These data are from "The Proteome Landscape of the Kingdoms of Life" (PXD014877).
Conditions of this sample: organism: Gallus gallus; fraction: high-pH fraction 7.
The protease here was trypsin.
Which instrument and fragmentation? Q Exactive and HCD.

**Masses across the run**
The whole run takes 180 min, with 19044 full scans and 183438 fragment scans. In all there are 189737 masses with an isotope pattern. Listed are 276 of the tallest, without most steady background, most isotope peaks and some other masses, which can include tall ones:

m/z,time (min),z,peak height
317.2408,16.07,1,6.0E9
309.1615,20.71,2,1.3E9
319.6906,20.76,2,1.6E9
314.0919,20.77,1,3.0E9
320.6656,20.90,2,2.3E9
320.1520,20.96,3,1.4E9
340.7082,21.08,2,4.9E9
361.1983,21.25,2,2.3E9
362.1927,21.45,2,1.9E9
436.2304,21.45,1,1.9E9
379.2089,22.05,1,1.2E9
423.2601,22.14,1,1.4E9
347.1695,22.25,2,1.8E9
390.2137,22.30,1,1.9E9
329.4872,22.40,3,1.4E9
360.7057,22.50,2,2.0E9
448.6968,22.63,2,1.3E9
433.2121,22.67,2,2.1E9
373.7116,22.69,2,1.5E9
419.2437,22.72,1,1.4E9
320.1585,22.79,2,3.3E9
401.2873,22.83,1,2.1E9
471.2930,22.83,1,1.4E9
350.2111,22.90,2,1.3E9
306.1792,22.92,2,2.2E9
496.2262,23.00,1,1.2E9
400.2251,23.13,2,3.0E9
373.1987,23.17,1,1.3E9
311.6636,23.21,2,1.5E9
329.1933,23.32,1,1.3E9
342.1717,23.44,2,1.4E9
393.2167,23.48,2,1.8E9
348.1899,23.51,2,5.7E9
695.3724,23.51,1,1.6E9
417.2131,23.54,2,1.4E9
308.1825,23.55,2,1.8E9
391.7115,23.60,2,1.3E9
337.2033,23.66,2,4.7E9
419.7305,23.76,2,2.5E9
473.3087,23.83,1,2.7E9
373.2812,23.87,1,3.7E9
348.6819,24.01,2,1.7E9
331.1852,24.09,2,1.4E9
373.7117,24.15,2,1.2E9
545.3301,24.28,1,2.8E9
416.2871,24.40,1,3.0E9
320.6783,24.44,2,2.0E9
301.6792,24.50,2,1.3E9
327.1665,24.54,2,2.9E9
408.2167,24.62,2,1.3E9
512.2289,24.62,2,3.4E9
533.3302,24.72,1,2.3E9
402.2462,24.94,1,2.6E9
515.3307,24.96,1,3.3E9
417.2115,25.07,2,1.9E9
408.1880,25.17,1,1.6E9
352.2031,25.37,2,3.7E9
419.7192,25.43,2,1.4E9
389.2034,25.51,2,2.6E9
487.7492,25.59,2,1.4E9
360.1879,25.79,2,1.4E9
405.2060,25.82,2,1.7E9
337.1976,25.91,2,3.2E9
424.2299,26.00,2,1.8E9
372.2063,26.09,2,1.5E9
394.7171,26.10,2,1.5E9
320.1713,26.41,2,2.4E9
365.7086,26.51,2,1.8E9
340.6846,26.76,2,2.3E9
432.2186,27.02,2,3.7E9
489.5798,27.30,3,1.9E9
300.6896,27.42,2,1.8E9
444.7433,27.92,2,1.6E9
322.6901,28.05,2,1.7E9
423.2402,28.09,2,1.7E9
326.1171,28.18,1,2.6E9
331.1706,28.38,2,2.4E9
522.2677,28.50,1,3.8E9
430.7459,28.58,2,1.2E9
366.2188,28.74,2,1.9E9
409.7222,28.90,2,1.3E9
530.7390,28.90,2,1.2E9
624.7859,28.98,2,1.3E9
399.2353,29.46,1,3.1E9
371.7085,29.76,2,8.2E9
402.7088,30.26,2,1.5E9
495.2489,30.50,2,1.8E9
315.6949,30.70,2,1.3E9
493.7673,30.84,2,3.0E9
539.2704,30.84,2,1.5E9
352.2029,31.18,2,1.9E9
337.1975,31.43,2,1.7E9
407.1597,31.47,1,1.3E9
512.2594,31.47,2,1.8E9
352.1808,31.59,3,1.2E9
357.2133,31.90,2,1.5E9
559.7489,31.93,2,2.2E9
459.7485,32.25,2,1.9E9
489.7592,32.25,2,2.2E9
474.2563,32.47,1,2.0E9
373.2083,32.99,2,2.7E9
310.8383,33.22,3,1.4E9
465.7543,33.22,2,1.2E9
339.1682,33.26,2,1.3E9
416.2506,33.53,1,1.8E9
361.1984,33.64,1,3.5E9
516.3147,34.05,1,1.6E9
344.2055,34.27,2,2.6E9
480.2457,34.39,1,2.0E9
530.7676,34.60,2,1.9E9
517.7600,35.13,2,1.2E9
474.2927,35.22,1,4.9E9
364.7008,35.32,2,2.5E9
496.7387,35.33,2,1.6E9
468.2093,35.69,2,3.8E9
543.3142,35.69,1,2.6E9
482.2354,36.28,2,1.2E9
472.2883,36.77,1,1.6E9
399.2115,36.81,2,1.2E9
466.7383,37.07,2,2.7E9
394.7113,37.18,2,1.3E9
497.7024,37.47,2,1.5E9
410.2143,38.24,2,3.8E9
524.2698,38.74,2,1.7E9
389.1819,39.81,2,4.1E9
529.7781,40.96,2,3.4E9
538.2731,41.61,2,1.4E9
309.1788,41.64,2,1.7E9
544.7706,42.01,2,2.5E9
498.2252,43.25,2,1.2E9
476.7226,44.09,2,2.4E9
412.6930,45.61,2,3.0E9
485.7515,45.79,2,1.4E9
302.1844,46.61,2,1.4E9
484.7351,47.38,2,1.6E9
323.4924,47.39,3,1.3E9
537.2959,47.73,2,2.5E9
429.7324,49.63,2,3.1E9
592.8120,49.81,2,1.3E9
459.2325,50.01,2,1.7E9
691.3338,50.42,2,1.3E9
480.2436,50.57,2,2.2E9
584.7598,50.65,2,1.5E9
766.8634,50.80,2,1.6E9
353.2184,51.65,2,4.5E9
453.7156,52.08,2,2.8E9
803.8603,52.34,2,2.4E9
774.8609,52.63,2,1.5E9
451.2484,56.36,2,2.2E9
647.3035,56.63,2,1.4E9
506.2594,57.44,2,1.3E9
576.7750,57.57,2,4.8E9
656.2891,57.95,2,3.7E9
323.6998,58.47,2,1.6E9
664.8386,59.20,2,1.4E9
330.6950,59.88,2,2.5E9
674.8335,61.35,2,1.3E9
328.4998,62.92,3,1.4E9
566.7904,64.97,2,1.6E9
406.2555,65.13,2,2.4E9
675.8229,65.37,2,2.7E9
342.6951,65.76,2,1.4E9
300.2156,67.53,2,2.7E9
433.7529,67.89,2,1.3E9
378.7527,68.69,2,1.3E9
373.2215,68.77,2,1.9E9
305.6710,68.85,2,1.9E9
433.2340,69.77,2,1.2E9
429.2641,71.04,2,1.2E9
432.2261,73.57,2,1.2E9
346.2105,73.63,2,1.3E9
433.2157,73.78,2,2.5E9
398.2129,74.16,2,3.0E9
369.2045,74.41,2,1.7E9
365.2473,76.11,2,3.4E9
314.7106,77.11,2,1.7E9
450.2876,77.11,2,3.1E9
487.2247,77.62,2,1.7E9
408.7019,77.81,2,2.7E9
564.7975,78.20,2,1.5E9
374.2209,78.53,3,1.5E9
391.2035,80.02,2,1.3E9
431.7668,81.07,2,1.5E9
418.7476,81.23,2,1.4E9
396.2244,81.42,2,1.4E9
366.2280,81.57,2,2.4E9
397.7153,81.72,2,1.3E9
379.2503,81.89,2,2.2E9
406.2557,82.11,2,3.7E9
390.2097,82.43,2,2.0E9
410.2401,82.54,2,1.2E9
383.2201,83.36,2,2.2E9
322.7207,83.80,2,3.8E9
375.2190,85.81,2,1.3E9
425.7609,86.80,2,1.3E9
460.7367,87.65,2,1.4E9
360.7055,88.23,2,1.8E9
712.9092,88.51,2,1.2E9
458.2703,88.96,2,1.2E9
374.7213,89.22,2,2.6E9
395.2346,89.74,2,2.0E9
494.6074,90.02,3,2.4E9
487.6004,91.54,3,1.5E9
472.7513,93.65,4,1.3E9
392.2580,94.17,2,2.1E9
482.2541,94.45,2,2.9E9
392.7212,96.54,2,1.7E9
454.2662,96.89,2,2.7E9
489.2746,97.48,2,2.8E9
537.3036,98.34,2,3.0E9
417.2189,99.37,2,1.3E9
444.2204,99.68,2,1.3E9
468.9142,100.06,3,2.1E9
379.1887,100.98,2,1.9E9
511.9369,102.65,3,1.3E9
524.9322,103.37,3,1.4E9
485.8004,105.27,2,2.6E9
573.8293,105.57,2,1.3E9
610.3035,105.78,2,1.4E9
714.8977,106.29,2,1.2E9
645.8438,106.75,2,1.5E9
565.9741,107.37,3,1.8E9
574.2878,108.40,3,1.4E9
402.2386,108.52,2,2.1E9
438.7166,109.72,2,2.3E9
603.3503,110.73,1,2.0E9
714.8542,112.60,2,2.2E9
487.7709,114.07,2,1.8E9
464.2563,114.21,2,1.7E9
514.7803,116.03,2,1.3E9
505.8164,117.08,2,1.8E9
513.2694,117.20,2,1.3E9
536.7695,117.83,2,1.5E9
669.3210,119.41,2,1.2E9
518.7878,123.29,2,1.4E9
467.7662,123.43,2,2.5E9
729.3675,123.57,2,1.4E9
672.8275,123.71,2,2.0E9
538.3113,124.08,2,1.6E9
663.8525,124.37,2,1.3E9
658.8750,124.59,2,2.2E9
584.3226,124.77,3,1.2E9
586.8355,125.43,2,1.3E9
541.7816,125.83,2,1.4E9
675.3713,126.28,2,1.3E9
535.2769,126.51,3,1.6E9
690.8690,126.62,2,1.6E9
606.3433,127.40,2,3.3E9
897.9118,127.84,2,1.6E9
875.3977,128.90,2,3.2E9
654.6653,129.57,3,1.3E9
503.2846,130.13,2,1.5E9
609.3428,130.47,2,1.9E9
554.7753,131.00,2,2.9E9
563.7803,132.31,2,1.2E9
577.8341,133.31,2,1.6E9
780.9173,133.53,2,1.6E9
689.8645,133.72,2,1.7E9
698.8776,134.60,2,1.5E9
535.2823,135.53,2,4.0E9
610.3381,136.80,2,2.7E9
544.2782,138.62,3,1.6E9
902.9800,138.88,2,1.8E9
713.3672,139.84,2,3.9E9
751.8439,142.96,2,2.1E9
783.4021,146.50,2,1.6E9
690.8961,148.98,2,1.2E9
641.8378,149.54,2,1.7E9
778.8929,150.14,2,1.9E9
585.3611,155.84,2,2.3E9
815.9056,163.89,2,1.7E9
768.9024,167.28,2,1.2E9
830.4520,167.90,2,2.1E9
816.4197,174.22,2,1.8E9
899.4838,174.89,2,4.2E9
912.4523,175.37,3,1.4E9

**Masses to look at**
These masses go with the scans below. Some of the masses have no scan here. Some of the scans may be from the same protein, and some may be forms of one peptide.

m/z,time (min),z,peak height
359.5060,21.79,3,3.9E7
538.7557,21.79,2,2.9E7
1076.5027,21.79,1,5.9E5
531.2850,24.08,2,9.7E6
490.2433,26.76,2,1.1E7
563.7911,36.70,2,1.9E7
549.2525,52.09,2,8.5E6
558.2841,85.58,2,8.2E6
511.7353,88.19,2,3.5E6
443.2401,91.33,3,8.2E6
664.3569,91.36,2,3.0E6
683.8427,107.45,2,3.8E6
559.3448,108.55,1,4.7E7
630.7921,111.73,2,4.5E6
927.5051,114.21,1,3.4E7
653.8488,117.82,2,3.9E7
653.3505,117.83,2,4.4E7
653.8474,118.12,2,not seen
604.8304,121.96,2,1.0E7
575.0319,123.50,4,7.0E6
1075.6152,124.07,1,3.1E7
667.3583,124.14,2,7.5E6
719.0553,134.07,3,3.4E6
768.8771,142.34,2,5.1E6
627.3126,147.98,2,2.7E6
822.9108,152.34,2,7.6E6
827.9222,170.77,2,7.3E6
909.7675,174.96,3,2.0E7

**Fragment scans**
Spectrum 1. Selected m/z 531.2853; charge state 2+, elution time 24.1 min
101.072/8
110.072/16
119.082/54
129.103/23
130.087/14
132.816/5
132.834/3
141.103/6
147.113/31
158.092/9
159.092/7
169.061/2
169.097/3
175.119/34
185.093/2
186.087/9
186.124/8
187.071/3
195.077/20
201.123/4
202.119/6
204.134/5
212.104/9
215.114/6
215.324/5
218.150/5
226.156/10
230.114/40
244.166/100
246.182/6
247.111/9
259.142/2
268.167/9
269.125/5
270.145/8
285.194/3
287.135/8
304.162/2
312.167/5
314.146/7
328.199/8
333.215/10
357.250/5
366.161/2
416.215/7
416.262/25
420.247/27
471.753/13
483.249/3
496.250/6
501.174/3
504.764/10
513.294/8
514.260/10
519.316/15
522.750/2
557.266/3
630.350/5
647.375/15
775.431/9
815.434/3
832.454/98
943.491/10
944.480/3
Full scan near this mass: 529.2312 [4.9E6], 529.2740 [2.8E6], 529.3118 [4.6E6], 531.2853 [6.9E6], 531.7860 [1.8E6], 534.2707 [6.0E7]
Call: TQGQQVSSVK (firm)
Annotation: {"101.072": "immonium Q", "129.103": "y1-H2O", "130.087": "y1-NH3", "147.113": "y1", "202.119": "a2", "212.104": "b2-H2O", "230.114": "b2", "246.182": "y2", "259.142": "a3", "269.125": "b3-H2O", "287.135": "b3", "314.146": "internal QGQ", "333.215": "y3", "420.247": "y4", "471.753": "y9-H2O++", "519.316": "y5", "630.350": "y6-NH3", "647.375": "y6", "775.431": "y7", "815.434": "y8-NH3", "832.454": "y8", "943.491": "y9-NH3"}

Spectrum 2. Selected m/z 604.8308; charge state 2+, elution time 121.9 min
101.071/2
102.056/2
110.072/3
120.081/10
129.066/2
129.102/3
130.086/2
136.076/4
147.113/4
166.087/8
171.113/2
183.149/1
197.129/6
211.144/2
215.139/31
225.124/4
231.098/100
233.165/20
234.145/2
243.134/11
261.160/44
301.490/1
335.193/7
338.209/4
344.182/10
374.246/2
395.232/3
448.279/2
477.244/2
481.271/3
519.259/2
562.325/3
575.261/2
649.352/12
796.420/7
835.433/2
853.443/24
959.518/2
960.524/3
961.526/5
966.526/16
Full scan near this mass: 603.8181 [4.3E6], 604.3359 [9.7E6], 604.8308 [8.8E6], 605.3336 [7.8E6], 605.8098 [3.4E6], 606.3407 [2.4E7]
Call: EILGFSNITSK (firm)
Annotation: {"102.056": "a1", "120.081": "immonium F", "129.102": "y1-H2O", "130.086": "y1-NH3", "147.113": "y1", "215.139": "a2", "225.124": "b2-H2O", "234.145": "y2", "243.134": "b2", "335.193": "y3", "338.209": "b3-H2O", "395.232": "b4-H2O", "448.279": "y4", "562.325": "y5", "649.352": "y6", "796.420": "y7", "835.433": "y8-H2O", "853.443": "y8", "966.526": "y9"}

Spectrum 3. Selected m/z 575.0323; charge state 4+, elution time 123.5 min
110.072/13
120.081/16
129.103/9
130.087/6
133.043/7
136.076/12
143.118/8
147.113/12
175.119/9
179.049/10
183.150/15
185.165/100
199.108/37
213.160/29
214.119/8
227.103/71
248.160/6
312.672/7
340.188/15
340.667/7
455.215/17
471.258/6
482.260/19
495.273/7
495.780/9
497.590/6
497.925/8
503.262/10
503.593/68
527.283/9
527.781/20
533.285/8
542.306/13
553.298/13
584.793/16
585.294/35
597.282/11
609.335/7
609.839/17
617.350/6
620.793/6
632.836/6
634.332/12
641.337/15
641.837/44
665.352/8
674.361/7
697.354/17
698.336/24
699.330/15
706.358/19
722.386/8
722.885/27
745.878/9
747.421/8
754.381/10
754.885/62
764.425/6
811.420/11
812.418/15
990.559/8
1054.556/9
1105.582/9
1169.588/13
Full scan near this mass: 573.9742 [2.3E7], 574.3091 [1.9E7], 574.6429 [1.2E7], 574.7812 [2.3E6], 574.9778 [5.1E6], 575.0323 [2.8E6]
Call: none found

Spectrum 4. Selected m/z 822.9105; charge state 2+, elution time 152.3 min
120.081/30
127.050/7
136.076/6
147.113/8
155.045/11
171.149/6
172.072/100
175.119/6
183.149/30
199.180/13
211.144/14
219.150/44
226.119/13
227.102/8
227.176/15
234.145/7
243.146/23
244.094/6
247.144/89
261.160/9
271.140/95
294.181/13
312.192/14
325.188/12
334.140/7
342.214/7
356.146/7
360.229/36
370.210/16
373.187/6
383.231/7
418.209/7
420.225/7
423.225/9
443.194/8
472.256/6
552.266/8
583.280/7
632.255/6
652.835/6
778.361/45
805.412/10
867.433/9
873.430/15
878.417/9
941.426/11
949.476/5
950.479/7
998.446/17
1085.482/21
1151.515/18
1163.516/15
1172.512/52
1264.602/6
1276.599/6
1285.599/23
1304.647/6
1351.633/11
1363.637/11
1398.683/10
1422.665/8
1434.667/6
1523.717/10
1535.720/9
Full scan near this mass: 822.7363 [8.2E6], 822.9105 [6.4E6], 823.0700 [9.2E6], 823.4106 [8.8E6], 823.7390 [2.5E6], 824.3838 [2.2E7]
Call: VFLLSSGYPEEFEK (firm)
Annotation: {"120.081": "immonium F", "136.076": "immonium Y", "147.113": "y1", "219.150": "a2", "247.144": "b2", "342.214": "b3-H2O", "356.146": "internal PEE", "360.229": "b3", "423.225": "y3", "552.266": "y4", "632.255": "internal PEEFE", "778.361": "y6", "941.426": "y7", "998.446": "y8", "1085.482": "y9", "1172.512": "y10", "1285.599": "y11", "1398.683": "y12"}

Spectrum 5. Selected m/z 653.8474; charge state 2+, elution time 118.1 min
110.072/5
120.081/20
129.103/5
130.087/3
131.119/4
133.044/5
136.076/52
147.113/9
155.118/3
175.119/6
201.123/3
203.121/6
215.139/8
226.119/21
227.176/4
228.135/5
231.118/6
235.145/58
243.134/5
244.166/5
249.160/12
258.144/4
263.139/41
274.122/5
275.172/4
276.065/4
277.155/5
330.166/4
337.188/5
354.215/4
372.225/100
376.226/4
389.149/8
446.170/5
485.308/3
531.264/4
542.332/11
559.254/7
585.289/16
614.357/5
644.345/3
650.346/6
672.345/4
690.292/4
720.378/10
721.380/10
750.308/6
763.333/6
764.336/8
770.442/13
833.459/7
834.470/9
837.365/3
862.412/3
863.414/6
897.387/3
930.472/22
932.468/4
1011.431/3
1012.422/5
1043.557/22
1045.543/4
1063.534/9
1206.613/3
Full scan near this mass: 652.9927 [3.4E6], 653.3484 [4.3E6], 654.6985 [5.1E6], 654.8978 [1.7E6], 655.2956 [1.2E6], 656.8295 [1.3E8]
Call: VYLC(+57.02)DIGIPQK via the M+1 peak (firm)
Annotation: {"129.103": "y1-H2O", "130.087": "y1-NH3", "133.044": "immonium C(cam)", "136.076": "immonium Y", "147.113": "y1", "226.119": "internal PQ", "235.145": "a2", "249.160": "internal YL-CO", "258.144": "y2-NH3", "263.139": "b2", "274.122": "internal LC(+57.02)", "275.172": "y2", "276.065": "internal C(+57.02)D", "277.155": "internal YL", "354.215": "y3-H2O", "372.225": "y3", "376.226": "b3", "389.149": "internal LC(+57.02)D", "446.170": "internal C(+57.02)DIG", "485.308": "y4", "542.332": "y5", "644.345": "prec-H2O++", "770.442": "y7", "930.472": "y8", "1043.557": "y9", "1206.613": "y10"}

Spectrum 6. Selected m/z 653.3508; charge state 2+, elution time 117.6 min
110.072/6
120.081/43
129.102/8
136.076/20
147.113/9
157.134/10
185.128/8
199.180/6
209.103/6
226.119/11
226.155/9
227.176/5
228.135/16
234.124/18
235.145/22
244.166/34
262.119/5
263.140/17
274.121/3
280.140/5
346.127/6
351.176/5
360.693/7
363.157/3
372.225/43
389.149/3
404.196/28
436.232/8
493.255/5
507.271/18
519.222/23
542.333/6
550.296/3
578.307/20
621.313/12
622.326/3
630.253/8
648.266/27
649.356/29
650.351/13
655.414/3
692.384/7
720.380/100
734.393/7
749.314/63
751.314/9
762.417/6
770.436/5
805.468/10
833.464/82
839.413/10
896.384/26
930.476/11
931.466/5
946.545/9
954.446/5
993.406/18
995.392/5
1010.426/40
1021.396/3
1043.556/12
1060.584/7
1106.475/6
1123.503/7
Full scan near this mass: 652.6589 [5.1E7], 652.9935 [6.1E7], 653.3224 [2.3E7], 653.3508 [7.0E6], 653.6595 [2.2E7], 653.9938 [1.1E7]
Call: VYLC(+57.02)DIGIPQK (good)
Annotation: {"129.102": "y1-H2O", "136.076": "immonium Y", "147.113": "y1", "235.145": "a2", "263.140": "b2", "372.225": "y3", "542.333": "y5", "655.414": "y6", "770.436": "y7", "930.476": "y8", "1043.556": "y9"}
Probably mixed in: VQAHAAAALINFTEDC(+57.02)PK [z=3] - b2 228.135, y2 244.166, y3 404.196, b4 436.232, b5 507.271, y4 519.222, b6 578.307, y5 648.266, b8 720.380, y6 749.314, b9 833.464, y7 896.384, b10 946.545, y8 1010.426, b11 1060.584, y9 1123.503

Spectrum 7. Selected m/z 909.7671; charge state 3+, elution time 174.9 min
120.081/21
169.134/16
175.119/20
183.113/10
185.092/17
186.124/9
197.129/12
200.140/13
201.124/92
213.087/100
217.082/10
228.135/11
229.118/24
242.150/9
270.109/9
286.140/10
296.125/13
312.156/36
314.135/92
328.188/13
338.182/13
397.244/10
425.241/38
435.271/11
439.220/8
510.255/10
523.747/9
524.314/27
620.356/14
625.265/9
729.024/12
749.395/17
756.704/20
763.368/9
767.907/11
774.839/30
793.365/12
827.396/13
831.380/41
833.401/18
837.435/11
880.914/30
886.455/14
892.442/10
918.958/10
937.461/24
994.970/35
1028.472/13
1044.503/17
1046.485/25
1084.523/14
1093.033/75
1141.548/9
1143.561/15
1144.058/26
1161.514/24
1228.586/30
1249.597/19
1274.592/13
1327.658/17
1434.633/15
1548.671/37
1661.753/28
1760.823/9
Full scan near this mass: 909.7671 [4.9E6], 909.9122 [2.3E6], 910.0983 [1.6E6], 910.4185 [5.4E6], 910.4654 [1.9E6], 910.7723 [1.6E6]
Call: DLPDTPVDLVINC(+57.02)LDC(+57.02)HENAFLR via the M+1 peak (firm)
Annotation: {"120.081": "immonium F", "169.134": "internal PV-CO", "175.119": "y1", "185.092": "internal PD-CO", "197.129": "internal PV", "200.140": "internal IN-CO", "201.124": "a2", "213.087": "internal PD", "217.082": "internal DT", "228.135": "internal IN", "229.118": "b2", "296.125": "internal PDT-H2O", "312.156": "internal PVD", "314.135": "internal PDT", "328.188": "internal VDL", "425.241": "internal PVDL", "435.271": "y3", "510.255": "internal PDTPV", "523.747": "y8++", "620.356": "y5", "749.395": "y6", "774.839": "y12++", "831.380": "y13++", "833.401": "y21+++", "880.914": "y14++", "886.455": "y7", "937.461": "y15++", "994.970": "y16++", "1028.472": "y8-H2O", "1044.503": "y17++", "1046.485": "y8", "1084.523": "y18-NH3++", "1093.033": "y18++", "1143.561": "y19++", "1144.058": "y19++ 13C", "1161.514": "y9", "1249.597": "y21++", "1274.592": "y10", "1434.633": "y11", "1548.671": "y12", "1661.753": "y13", "1760.823": "y14"}

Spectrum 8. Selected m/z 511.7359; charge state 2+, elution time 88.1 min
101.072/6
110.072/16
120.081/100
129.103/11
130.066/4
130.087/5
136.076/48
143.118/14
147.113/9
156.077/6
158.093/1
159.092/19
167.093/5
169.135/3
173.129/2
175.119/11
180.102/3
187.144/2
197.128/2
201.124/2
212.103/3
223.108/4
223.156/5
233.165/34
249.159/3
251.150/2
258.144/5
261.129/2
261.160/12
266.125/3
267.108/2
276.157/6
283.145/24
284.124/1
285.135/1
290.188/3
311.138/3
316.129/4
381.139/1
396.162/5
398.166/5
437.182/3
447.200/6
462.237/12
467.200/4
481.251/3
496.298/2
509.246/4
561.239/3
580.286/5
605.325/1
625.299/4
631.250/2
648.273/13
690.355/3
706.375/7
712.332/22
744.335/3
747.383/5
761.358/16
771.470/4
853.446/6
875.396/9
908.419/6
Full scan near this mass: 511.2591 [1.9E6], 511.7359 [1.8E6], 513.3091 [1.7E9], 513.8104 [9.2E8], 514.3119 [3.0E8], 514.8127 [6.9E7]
Call: FYSYWEK (good)
Annotation: {"120.081": "immonium F", "129.103": "y1-H2O", "130.087": "y1-NH3", "136.076": "immonium Y", "147.113": "y1", "159.092": "immonium W", "258.144": "y2-H2O", "276.157": "y2", "283.145": "a2", "311.138": "b2", "316.129": "internal WE", "398.166": "b3", "437.182": "internal SYW", "462.237": "y3", "561.239": "b4", "625.299": "y4", "712.332": "y5", "875.396": "y6"}

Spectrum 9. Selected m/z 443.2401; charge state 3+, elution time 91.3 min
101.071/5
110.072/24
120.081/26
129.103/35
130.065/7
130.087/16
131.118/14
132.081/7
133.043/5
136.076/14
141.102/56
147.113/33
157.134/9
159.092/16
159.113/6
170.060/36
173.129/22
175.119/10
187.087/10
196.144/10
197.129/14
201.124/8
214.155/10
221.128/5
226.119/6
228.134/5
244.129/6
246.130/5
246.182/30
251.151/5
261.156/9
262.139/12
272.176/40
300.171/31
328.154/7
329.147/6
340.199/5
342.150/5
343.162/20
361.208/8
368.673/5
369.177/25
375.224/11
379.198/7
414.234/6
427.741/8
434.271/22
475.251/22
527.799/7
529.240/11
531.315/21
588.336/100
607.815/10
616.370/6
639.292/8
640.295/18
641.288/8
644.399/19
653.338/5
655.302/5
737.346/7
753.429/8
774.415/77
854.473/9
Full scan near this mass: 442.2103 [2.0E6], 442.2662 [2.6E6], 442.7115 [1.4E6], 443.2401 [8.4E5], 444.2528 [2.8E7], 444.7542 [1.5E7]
Call: LC(+57.02)SITHELLNK (firm)
Annotation: {"110.072": "immonium H", "129.103": "y1-H2O", "130.087": "y1-NH3", "133.043": "immonium C(cam)", "147.113": "y1", "244.129": "y2-NH3", "246.130": "a2", "261.156": "y2", "300.171": "y5-NH3++", "427.741": "y7++", "527.799": "y9++", "607.815": "y10++", "616.370": "y5", "753.429": "y6", "854.473": "y7"}

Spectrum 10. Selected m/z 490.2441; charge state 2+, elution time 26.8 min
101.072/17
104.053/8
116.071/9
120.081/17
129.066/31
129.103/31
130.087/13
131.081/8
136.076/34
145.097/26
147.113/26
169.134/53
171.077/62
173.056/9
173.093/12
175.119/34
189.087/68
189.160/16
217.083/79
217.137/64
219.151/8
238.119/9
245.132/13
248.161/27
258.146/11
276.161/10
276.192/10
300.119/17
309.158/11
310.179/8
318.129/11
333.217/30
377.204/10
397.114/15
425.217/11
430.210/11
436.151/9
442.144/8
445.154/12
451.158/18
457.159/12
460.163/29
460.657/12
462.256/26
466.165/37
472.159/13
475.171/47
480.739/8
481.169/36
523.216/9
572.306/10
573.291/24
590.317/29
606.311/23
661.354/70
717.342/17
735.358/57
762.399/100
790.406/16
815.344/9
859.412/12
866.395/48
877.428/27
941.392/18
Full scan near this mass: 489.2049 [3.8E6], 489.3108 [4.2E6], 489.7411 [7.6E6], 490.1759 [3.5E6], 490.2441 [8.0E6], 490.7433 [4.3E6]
Call: IMETEQTK (good)
Annotation: {"101.072": "immonium Q", "104.053": "immonium M", "129.103": "y1-H2O", "130.087": "y1-NH3", "147.113": "y1", "217.137": "a2", "245.132": "b2", "248.161": "y2", "606.311": "y5", "717.342": "y6-H2O", "735.358": "y6", "866.395": "y7"}

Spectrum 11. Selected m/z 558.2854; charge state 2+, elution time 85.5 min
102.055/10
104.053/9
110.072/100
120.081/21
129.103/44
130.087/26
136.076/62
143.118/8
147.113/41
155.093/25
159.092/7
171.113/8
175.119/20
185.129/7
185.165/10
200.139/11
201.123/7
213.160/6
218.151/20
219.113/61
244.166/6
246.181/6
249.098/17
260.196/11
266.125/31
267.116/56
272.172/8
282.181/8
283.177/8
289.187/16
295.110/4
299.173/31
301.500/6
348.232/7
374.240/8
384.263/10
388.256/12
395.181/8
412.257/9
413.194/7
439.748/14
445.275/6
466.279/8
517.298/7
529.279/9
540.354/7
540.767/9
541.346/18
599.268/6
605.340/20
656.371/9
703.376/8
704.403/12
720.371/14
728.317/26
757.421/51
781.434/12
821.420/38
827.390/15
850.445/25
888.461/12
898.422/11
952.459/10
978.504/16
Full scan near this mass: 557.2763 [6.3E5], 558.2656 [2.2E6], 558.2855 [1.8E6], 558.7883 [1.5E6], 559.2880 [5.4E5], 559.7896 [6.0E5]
Call: HQFWEVAAK (firm)
Annotation: {"102.055": "immonium E", "110.072": "immonium H", "120.081": "immonium F", "129.103": "y1-H2O", "130.087": "y1-NH3", "147.113": "y1", "159.092": "immonium W", "200.139": "y2-H2O", "201.123": "y2-NH3", "218.151": "y2", "249.098": "b2-NH3", "266.125": "b2", "289.187": "y3", "388.256": "y4", "395.181": "b3-H2O", "413.194": "b3", "517.298": "y5", "599.268": "b4", "703.376": "y6", "728.317": "b5", "827.390": "b6", "850.445": "y7", "898.422": "b7", "978.504": "y8"}

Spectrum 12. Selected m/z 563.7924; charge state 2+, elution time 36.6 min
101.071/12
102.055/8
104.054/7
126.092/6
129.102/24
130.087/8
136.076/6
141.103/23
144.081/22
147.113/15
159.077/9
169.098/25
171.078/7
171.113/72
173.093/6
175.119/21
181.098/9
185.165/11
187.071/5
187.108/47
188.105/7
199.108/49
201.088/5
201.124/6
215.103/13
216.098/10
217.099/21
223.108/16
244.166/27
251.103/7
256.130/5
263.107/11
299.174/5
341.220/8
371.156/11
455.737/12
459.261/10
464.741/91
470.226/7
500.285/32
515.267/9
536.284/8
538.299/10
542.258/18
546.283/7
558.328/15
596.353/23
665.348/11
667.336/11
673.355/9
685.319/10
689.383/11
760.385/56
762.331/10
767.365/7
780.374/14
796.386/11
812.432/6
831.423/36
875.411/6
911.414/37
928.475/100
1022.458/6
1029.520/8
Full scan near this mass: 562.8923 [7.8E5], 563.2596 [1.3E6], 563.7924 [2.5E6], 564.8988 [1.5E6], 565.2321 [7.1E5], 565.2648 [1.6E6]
Call: PTPASDVSQPK (firm)
Annotation: {"101.071": "immonium Q", "129.102": "y1-H2O", "130.087": "y1-NH3", "141.103": "internal PA-CO", "147.113": "y1", "159.077": "internal AS", "169.098": "internal PA", "171.113": "a2", "181.098": "b2-H2O", "187.108": "internal VS", "188.105": "internal SQ-CO", "199.108": "b2", "215.103": "internal DV", "216.098": "internal SQ", "244.166": "y2", "256.130": "internal PAS", "371.156": "internal PASD", "455.737": "y9-H2O++", "459.261": "y4", "464.741": "y9++", "470.226": "internal PASDV", "515.267": "y10++", "558.328": "y5", "673.355": "y6", "760.385": "y7", "831.423": "y8", "928.475": "y9", "1029.520": "y10"}

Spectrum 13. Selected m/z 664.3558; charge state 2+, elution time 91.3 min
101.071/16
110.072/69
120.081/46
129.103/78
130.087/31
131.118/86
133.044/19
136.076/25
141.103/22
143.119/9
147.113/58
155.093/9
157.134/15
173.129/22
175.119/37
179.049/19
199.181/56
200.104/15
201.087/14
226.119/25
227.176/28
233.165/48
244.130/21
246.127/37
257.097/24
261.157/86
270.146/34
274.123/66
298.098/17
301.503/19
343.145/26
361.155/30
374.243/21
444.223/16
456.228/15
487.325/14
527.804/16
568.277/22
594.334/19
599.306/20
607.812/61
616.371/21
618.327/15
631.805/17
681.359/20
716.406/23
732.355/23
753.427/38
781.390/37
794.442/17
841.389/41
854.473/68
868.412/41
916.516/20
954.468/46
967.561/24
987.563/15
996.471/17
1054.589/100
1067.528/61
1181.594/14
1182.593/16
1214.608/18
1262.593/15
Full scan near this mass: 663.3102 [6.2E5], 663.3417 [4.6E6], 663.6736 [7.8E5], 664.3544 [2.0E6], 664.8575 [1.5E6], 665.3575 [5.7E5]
Same neutral mass as scan 9, at another charge and at about the same time. Recurring here: scan 9's y1, y2, y5, y6, y7, y9++ and y10++.
Call: LC(+57.02)SITHELLNK (firm)
Annotation: {"110.072": "immonium H", "129.103": "y1-H2O", "130.087": "y1-NH3", "133.044": "immonium C(cam)", "147.113": "y1", "199.181": "internal LL-CO", "227.176": "internal LL", "244.130": "y2-NH3", "246.127": "a2", "261.157": "y2", "274.123": "b2", "343.145": "b3-H2O", "361.155": "b3", "374.243": "y3", "456.228": "b4-H2O", "487.325": "y4", "527.804": "y9++", "599.306": "y10-NH3++", "607.812": "y10++", "616.371": "y5", "753.427": "y6", "841.389": "b7", "854.473": "y7", "954.468": "b8", "967.561": "y8", "1054.589": "y9", "1181.594": "b10", "1182.593": "b10 13C", "1214.608": "y10"}

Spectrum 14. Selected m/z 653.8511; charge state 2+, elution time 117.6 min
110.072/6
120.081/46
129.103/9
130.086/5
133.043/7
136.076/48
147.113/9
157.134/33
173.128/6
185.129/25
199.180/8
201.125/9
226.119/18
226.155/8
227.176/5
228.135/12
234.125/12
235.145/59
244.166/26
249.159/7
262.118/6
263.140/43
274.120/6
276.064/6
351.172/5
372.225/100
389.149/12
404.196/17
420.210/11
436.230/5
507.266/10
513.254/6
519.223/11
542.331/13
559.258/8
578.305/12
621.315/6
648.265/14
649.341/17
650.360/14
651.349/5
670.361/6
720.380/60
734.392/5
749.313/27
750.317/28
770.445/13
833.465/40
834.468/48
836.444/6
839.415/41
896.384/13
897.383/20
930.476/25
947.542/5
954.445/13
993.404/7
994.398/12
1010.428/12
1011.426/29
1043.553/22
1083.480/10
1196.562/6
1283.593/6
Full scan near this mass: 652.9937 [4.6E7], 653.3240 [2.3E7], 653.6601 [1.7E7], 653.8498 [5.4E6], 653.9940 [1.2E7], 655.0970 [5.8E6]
Call: VYLC(+57.02)DIGIPQK via the M+1 peak (firm)
Annotation: {"129.103": "y1-H2O", "130.086": "y1-NH3", "133.043": "immonium C(cam)", "136.076": "immonium Y", "147.113": "y1", "235.145": "a2", "263.140": "b2", "372.225": "y3", "389.149": "internal LC(+57.02)D", "542.331": "y5", "770.445": "y7", "930.476": "y8", "1043.553": "y9"}

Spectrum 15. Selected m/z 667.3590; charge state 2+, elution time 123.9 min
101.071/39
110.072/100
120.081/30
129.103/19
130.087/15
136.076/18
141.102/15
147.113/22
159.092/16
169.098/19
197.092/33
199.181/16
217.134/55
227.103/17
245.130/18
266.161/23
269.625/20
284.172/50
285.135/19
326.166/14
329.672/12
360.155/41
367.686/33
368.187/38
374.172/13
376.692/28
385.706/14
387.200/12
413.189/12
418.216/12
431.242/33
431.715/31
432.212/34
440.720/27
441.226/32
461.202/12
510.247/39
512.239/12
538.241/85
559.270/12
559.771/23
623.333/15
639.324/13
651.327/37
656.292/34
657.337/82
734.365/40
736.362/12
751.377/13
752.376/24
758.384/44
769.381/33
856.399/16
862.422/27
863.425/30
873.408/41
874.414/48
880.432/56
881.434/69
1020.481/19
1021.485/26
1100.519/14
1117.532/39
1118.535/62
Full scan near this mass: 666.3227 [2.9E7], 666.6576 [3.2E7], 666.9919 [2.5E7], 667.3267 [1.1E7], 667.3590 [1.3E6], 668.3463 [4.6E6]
Call: not identified

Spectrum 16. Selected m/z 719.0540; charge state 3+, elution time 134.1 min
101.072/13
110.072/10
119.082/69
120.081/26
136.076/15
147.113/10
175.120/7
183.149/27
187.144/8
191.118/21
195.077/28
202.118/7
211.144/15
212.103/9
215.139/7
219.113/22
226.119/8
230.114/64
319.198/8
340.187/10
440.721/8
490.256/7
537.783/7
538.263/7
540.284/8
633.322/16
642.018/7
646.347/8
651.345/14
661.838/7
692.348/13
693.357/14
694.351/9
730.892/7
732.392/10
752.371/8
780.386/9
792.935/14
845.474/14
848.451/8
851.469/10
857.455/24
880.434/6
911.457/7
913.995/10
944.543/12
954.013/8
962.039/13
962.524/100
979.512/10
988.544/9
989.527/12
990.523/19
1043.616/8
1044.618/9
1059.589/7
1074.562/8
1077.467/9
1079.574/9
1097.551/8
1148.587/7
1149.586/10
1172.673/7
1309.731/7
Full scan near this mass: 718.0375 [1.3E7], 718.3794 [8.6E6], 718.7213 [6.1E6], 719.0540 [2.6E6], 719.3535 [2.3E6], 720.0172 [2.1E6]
Call: TQPIEFGAHQ(+0.98)VVLVANETAK via the M+2 peak (fair); alternatively TQPIEFGAHQVVLVANETAK via the M+3 peak (speculative)
Either deamidation, or the instrument picked a heavier isotope.
Annotation, taking the likeliest candidate: {"101.072": "immonium Q", "110.072": "immonium H", "120.081": "immonium F", "147.113": "y1", "183.149": "internal PI-CO", "202.118": "a2", "211.144": "internal PI", "212.103": "b2-H2O", "226.119": "internal QP", "230.114": "b2", "319.198": "y3", "340.187": "internal PIE", "633.322": "y6", "642.018": "y18+++", "646.347": "y12-H2O++", "732.392": "y7", "792.935": "y15++", "845.474": "y8", "848.451": "y16-H2O++", "857.455": "y16++", "913.995": "y17++", "944.543": "y9", "954.013": "y18-NH3++", "962.524": "y18++", "1043.616": "y10", "1044.618": "y10 13C", "1172.673": "y11", "1309.731": "y12"}

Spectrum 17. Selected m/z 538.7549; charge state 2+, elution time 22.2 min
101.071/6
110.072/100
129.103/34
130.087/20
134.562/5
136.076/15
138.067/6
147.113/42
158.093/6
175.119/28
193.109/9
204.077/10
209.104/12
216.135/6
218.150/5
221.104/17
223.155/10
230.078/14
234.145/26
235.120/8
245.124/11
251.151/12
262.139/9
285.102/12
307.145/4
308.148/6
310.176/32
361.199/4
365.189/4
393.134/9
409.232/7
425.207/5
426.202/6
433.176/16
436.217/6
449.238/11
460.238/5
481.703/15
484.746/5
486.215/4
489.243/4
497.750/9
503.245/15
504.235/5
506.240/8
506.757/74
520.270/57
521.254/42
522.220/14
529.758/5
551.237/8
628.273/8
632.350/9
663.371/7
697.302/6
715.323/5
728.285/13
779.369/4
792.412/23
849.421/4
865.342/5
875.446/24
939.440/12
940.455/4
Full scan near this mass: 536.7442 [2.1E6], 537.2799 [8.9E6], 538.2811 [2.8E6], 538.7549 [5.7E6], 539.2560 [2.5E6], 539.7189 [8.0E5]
Call: HM(+15.99)ETLSQSK (firm)
Annotation: {"101.071": "immonium Q", "110.072": "immonium H", "129.103": "y1-H2O", "130.087": "y1-NH3", "147.113": "y1", "216.135": "y2-H2O", "221.104": "b2-CH4SO", "234.145": "y2", "285.102": "b2", "449.238": "y4", "506.757": "prec-CH4SO++", "529.758": "prec-H2O++", "628.273": "b5", "663.371": "y6", "697.302": "b6-H2O", "779.369": "b7-CH4SO", "792.412": "y7", "875.446": "y8-CH4SO", "939.440": "y8"}

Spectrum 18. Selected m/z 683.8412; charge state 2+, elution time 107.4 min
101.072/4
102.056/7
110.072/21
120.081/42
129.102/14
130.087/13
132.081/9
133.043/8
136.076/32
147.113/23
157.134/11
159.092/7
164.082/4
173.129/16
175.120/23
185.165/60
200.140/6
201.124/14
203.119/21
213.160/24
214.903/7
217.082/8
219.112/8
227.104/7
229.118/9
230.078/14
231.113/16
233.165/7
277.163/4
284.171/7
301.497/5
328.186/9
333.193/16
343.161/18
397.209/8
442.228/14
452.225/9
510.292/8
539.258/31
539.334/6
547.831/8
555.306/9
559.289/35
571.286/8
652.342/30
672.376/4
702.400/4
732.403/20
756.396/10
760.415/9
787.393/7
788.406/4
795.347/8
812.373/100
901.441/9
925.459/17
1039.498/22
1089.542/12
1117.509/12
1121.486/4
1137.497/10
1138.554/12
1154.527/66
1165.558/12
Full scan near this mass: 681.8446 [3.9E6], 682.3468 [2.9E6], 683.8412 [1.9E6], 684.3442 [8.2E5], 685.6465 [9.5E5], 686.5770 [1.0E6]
Call: VLDNIC(+57.02)LSYNR (firm)
Annotation: {"133.043": "immonium C(cam)", "136.076": "immonium Y", "173.129": "internal LS-CO", "175.120": "y1", "185.165": "a2", "201.124": "internal LS", "213.160": "b2", "229.118": "internal LD", "230.078": "internal DN", "328.186": "b3", "343.161": "internal LDN", "442.228": "b4", "452.225": "y3", "539.258": "y4", "652.342": "y5", "795.347": "y6-NH3", "812.373": "y6", "925.459": "y7", "1039.498": "y8", "1137.497": "y9-NH3", "1154.527": "y9"}

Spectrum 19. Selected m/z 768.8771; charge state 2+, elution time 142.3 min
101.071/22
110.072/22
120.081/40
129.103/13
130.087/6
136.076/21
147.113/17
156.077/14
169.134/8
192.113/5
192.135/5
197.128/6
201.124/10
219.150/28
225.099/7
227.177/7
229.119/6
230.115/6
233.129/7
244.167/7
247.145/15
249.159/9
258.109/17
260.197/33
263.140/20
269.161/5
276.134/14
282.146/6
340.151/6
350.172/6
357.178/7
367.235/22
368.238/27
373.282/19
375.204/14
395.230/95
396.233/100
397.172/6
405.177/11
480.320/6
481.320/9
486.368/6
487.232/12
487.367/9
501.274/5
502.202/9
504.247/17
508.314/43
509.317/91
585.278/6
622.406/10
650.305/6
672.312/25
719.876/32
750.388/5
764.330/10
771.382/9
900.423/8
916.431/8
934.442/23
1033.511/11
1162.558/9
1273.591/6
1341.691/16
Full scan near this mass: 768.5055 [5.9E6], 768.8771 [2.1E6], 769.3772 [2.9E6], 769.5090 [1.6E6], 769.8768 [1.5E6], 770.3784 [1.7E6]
Call: VFQEVGINYHSPF (firm)
Annotation: {"101.071": "immonium Q", "110.072": "immonium H", "120.081": "immonium F", "136.076": "immonium Y", "219.150": "a2", "247.145": "b2", "263.140": "y2", "350.172": "y3", "357.178": "internal QEV", "375.204": "b3", "405.177": "internal FQE", "487.232": "y4", "502.202": "internal NYHS", "504.247": "b4", "764.330": "y6", "916.431": "y8-H2O", "934.442": "y8", "1033.511": "y9", "1162.558": "y10", "1273.591": "y11-NH3"}

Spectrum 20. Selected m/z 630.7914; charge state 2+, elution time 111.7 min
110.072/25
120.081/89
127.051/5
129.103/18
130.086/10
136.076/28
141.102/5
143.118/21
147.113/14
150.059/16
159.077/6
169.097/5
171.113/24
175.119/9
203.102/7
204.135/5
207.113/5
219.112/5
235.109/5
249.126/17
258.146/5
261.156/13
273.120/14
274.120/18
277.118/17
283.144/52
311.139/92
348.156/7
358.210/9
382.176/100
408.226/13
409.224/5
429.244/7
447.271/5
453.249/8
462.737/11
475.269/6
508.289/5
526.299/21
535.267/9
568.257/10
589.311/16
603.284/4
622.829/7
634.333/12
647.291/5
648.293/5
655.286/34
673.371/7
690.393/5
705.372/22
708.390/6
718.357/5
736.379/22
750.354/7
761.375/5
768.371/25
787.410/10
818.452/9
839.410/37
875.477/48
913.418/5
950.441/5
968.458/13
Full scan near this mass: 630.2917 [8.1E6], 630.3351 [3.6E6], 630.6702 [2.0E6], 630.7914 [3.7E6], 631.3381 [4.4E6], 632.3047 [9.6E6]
Call: GSFEALSC(+57.02)FGGK via the M+1 peak (firm)
Annotation: {"120.081": "immonium F", "127.051": "b2-H2O", "129.103": "y1-H2O", "130.086": "y1-NH3", "147.113": "y1", "204.135": "y2", "261.156": "y3", "274.120": "b3-H2O", "348.156": "internal FEA", "408.226": "y4", "568.257": "y5", "655.286": "y6", "750.354": "y7-H2O", "768.371": "y7", "839.410": "y8", "950.441": "y9-H2O", "968.458": "y9"}

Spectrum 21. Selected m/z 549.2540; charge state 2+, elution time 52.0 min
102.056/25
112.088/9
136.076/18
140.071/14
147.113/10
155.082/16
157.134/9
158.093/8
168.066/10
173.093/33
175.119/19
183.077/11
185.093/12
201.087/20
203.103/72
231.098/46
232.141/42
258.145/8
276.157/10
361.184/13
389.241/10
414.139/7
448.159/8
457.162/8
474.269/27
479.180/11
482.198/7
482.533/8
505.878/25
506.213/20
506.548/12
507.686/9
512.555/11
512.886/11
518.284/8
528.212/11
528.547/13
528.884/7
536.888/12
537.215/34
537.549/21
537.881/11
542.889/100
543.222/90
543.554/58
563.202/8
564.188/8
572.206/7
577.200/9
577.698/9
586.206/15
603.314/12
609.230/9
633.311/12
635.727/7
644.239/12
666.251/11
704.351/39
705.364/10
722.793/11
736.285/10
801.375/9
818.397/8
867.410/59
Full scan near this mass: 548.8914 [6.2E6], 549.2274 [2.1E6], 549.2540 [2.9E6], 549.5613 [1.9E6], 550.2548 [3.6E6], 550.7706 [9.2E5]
Call: TEYADEIEK (firm)
Annotation: {"102.056": "immonium E", "136.076": "immonium Y", "147.113": "y1", "203.103": "a2", "231.098": "b2", "258.145": "y2-H2O", "276.157": "y2", "389.241": "y3", "479.180": "internal EYAD", "518.284": "y4", "633.311": "y5", "704.351": "y6", "867.410": "y7"}

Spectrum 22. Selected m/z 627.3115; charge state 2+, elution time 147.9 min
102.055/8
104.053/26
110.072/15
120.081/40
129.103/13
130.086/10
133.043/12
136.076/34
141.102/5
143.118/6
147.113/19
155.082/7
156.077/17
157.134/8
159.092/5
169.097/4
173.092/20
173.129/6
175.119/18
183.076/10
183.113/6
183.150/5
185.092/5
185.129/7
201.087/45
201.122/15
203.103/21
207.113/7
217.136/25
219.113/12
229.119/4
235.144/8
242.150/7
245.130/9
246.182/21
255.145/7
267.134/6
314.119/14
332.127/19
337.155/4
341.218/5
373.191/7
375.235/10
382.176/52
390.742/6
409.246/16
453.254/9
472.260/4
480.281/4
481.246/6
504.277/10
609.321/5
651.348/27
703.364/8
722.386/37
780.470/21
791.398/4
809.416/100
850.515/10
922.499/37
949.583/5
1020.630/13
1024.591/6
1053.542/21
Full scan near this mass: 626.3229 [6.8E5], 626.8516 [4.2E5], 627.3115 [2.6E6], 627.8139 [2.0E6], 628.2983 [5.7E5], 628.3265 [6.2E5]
Call: EAMLSAFESLR (firm)
Annotation: {"102.055": "a1", "104.053": "immonium M", "120.081": "immonium F", "173.092": "a2", "173.129": "internal LS-CO", "175.119": "y1", "183.076": "b2-H2O", "183.113": "internal LS-H2O", "201.087": "b2", "201.122": "internal LS", "217.136": "internal ML-CO", "219.113": "internal AF", "245.130": "internal ML", "314.119": "b3-H2O", "332.127": "b3", "375.235": "y3", "504.277": "y4", "651.348": "y5", "722.386": "y6", "791.398": "y7-H2O", "809.416": "y7", "922.499": "y8", "1053.542": "y9"}

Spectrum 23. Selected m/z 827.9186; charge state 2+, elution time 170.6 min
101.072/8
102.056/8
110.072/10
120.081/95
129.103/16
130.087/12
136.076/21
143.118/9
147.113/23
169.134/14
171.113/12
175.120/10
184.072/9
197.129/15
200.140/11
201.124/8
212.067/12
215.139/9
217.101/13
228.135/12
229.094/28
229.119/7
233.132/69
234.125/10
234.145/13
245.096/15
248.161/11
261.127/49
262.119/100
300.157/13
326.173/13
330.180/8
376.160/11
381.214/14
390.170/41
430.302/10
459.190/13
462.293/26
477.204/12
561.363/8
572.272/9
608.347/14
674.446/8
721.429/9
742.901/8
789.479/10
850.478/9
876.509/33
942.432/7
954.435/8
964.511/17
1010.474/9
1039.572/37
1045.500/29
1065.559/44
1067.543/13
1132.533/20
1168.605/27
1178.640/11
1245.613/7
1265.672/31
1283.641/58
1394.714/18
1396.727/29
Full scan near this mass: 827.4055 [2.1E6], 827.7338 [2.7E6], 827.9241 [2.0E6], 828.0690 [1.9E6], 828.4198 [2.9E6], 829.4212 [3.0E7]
Call: M(+15.99)LESITNELNLFSK (firm)
Annotation: {"102.056": "immonium E", "120.081": "immonium F", "129.103": "y1-H2O", "130.087": "y1-NH3", "147.113": "y1", "197.129": "b2-CH4SO", "233.132": "a2", "234.145": "y2", "261.127": "b2", "326.173": "b3-CH4SO", "381.214": "y3", "390.170": "b3", "459.190": "b4-H2O", "477.204": "b4", "572.272": "b5-H2O", "608.347": "y5", "721.429": "y6", "850.478": "y7", "964.511": "y8", "1065.559": "y9", "1178.640": "y10", "1265.672": "y11", "1394.714": "y12"}

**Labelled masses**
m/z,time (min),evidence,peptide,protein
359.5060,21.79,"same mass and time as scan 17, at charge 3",HM(+15.99)ETLSQSK,EDC3
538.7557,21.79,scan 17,HM(+15.99)ETLSQSK,EDC3
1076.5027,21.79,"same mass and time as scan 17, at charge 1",HM(+15.99)ETLSQSK,EDC3
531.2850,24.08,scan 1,TQGQQVSSVK,EDC3
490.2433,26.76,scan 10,IMETEQTK,TRANK1
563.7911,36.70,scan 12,PTPASDVSQPK,TRANK1
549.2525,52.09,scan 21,TEYADEIEK,TRANK1
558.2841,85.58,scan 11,HQFWEVAAK,TRANK1
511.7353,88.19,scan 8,FYSYWEK,TRANK1
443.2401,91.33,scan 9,LC(+57.02)SITHELLNK,TRANK1
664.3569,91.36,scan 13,LC(+57.02)SITHELLNK,TRANK1
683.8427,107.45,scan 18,VLDNIC(+57.02)LSYNR,TRANK1
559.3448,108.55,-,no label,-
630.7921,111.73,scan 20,GSFEALSC(+57.02)FGGK via the M+1 peak,TRANK1
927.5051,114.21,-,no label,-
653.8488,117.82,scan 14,VYLC(+57.02)DIGIPQK via the M+1 peak,EDC3
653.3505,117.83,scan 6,VYLC(+57.02)DIGIPQK,EDC3
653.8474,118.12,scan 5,VYLC(+57.02)DIGIPQK via the M+1 peak,EDC3
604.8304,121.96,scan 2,EILGFSNITSK,TRANK1
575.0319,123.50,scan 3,no label,-
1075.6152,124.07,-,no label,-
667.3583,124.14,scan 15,no label,-
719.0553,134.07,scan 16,TQPIEFGAHQ(+0.98)VVLVANETAK via the M+2 peak (uncertain),TRANK1
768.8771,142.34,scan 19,VFQEVGINYHSPF,EDC3
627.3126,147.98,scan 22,EAMLSAFESLR,TRANK1
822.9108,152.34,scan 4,VFLLSSGYPEEFEK,TRANK1
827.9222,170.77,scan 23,M(+15.99)LESITNELNLFSK,a variant or close relative of EDC3
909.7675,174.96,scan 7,DLPDTPVDLVINC(+57.02)LDC(+57.02)HENAFLR via the M+1 peak,EDC3

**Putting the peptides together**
- Scans 1, 5, 6, 7, 14, 17, 19 and 23: 6 peptides of Enhancer of mRNA-decapping protein 3 (EDC3, Q5ZLS2) or of its close relatives.
- Scans 2, 4, 8, 9, 10, 11, 12, 13, 16, 18, 20, 21 and 22: 12 peptides of Tetratricopeptide repeat and ankyrin repeat containing 1 (TRANK1, A0A8V0YQJ5). These scans cover residues 110-120, 698-708, 945-952, 981-991, 1121-1127, 1384-1395, 1602-1621, 1783-1791, 2203-2213, 2318-2328, 2363-2376 and 2711-2719 of its 3008 residues.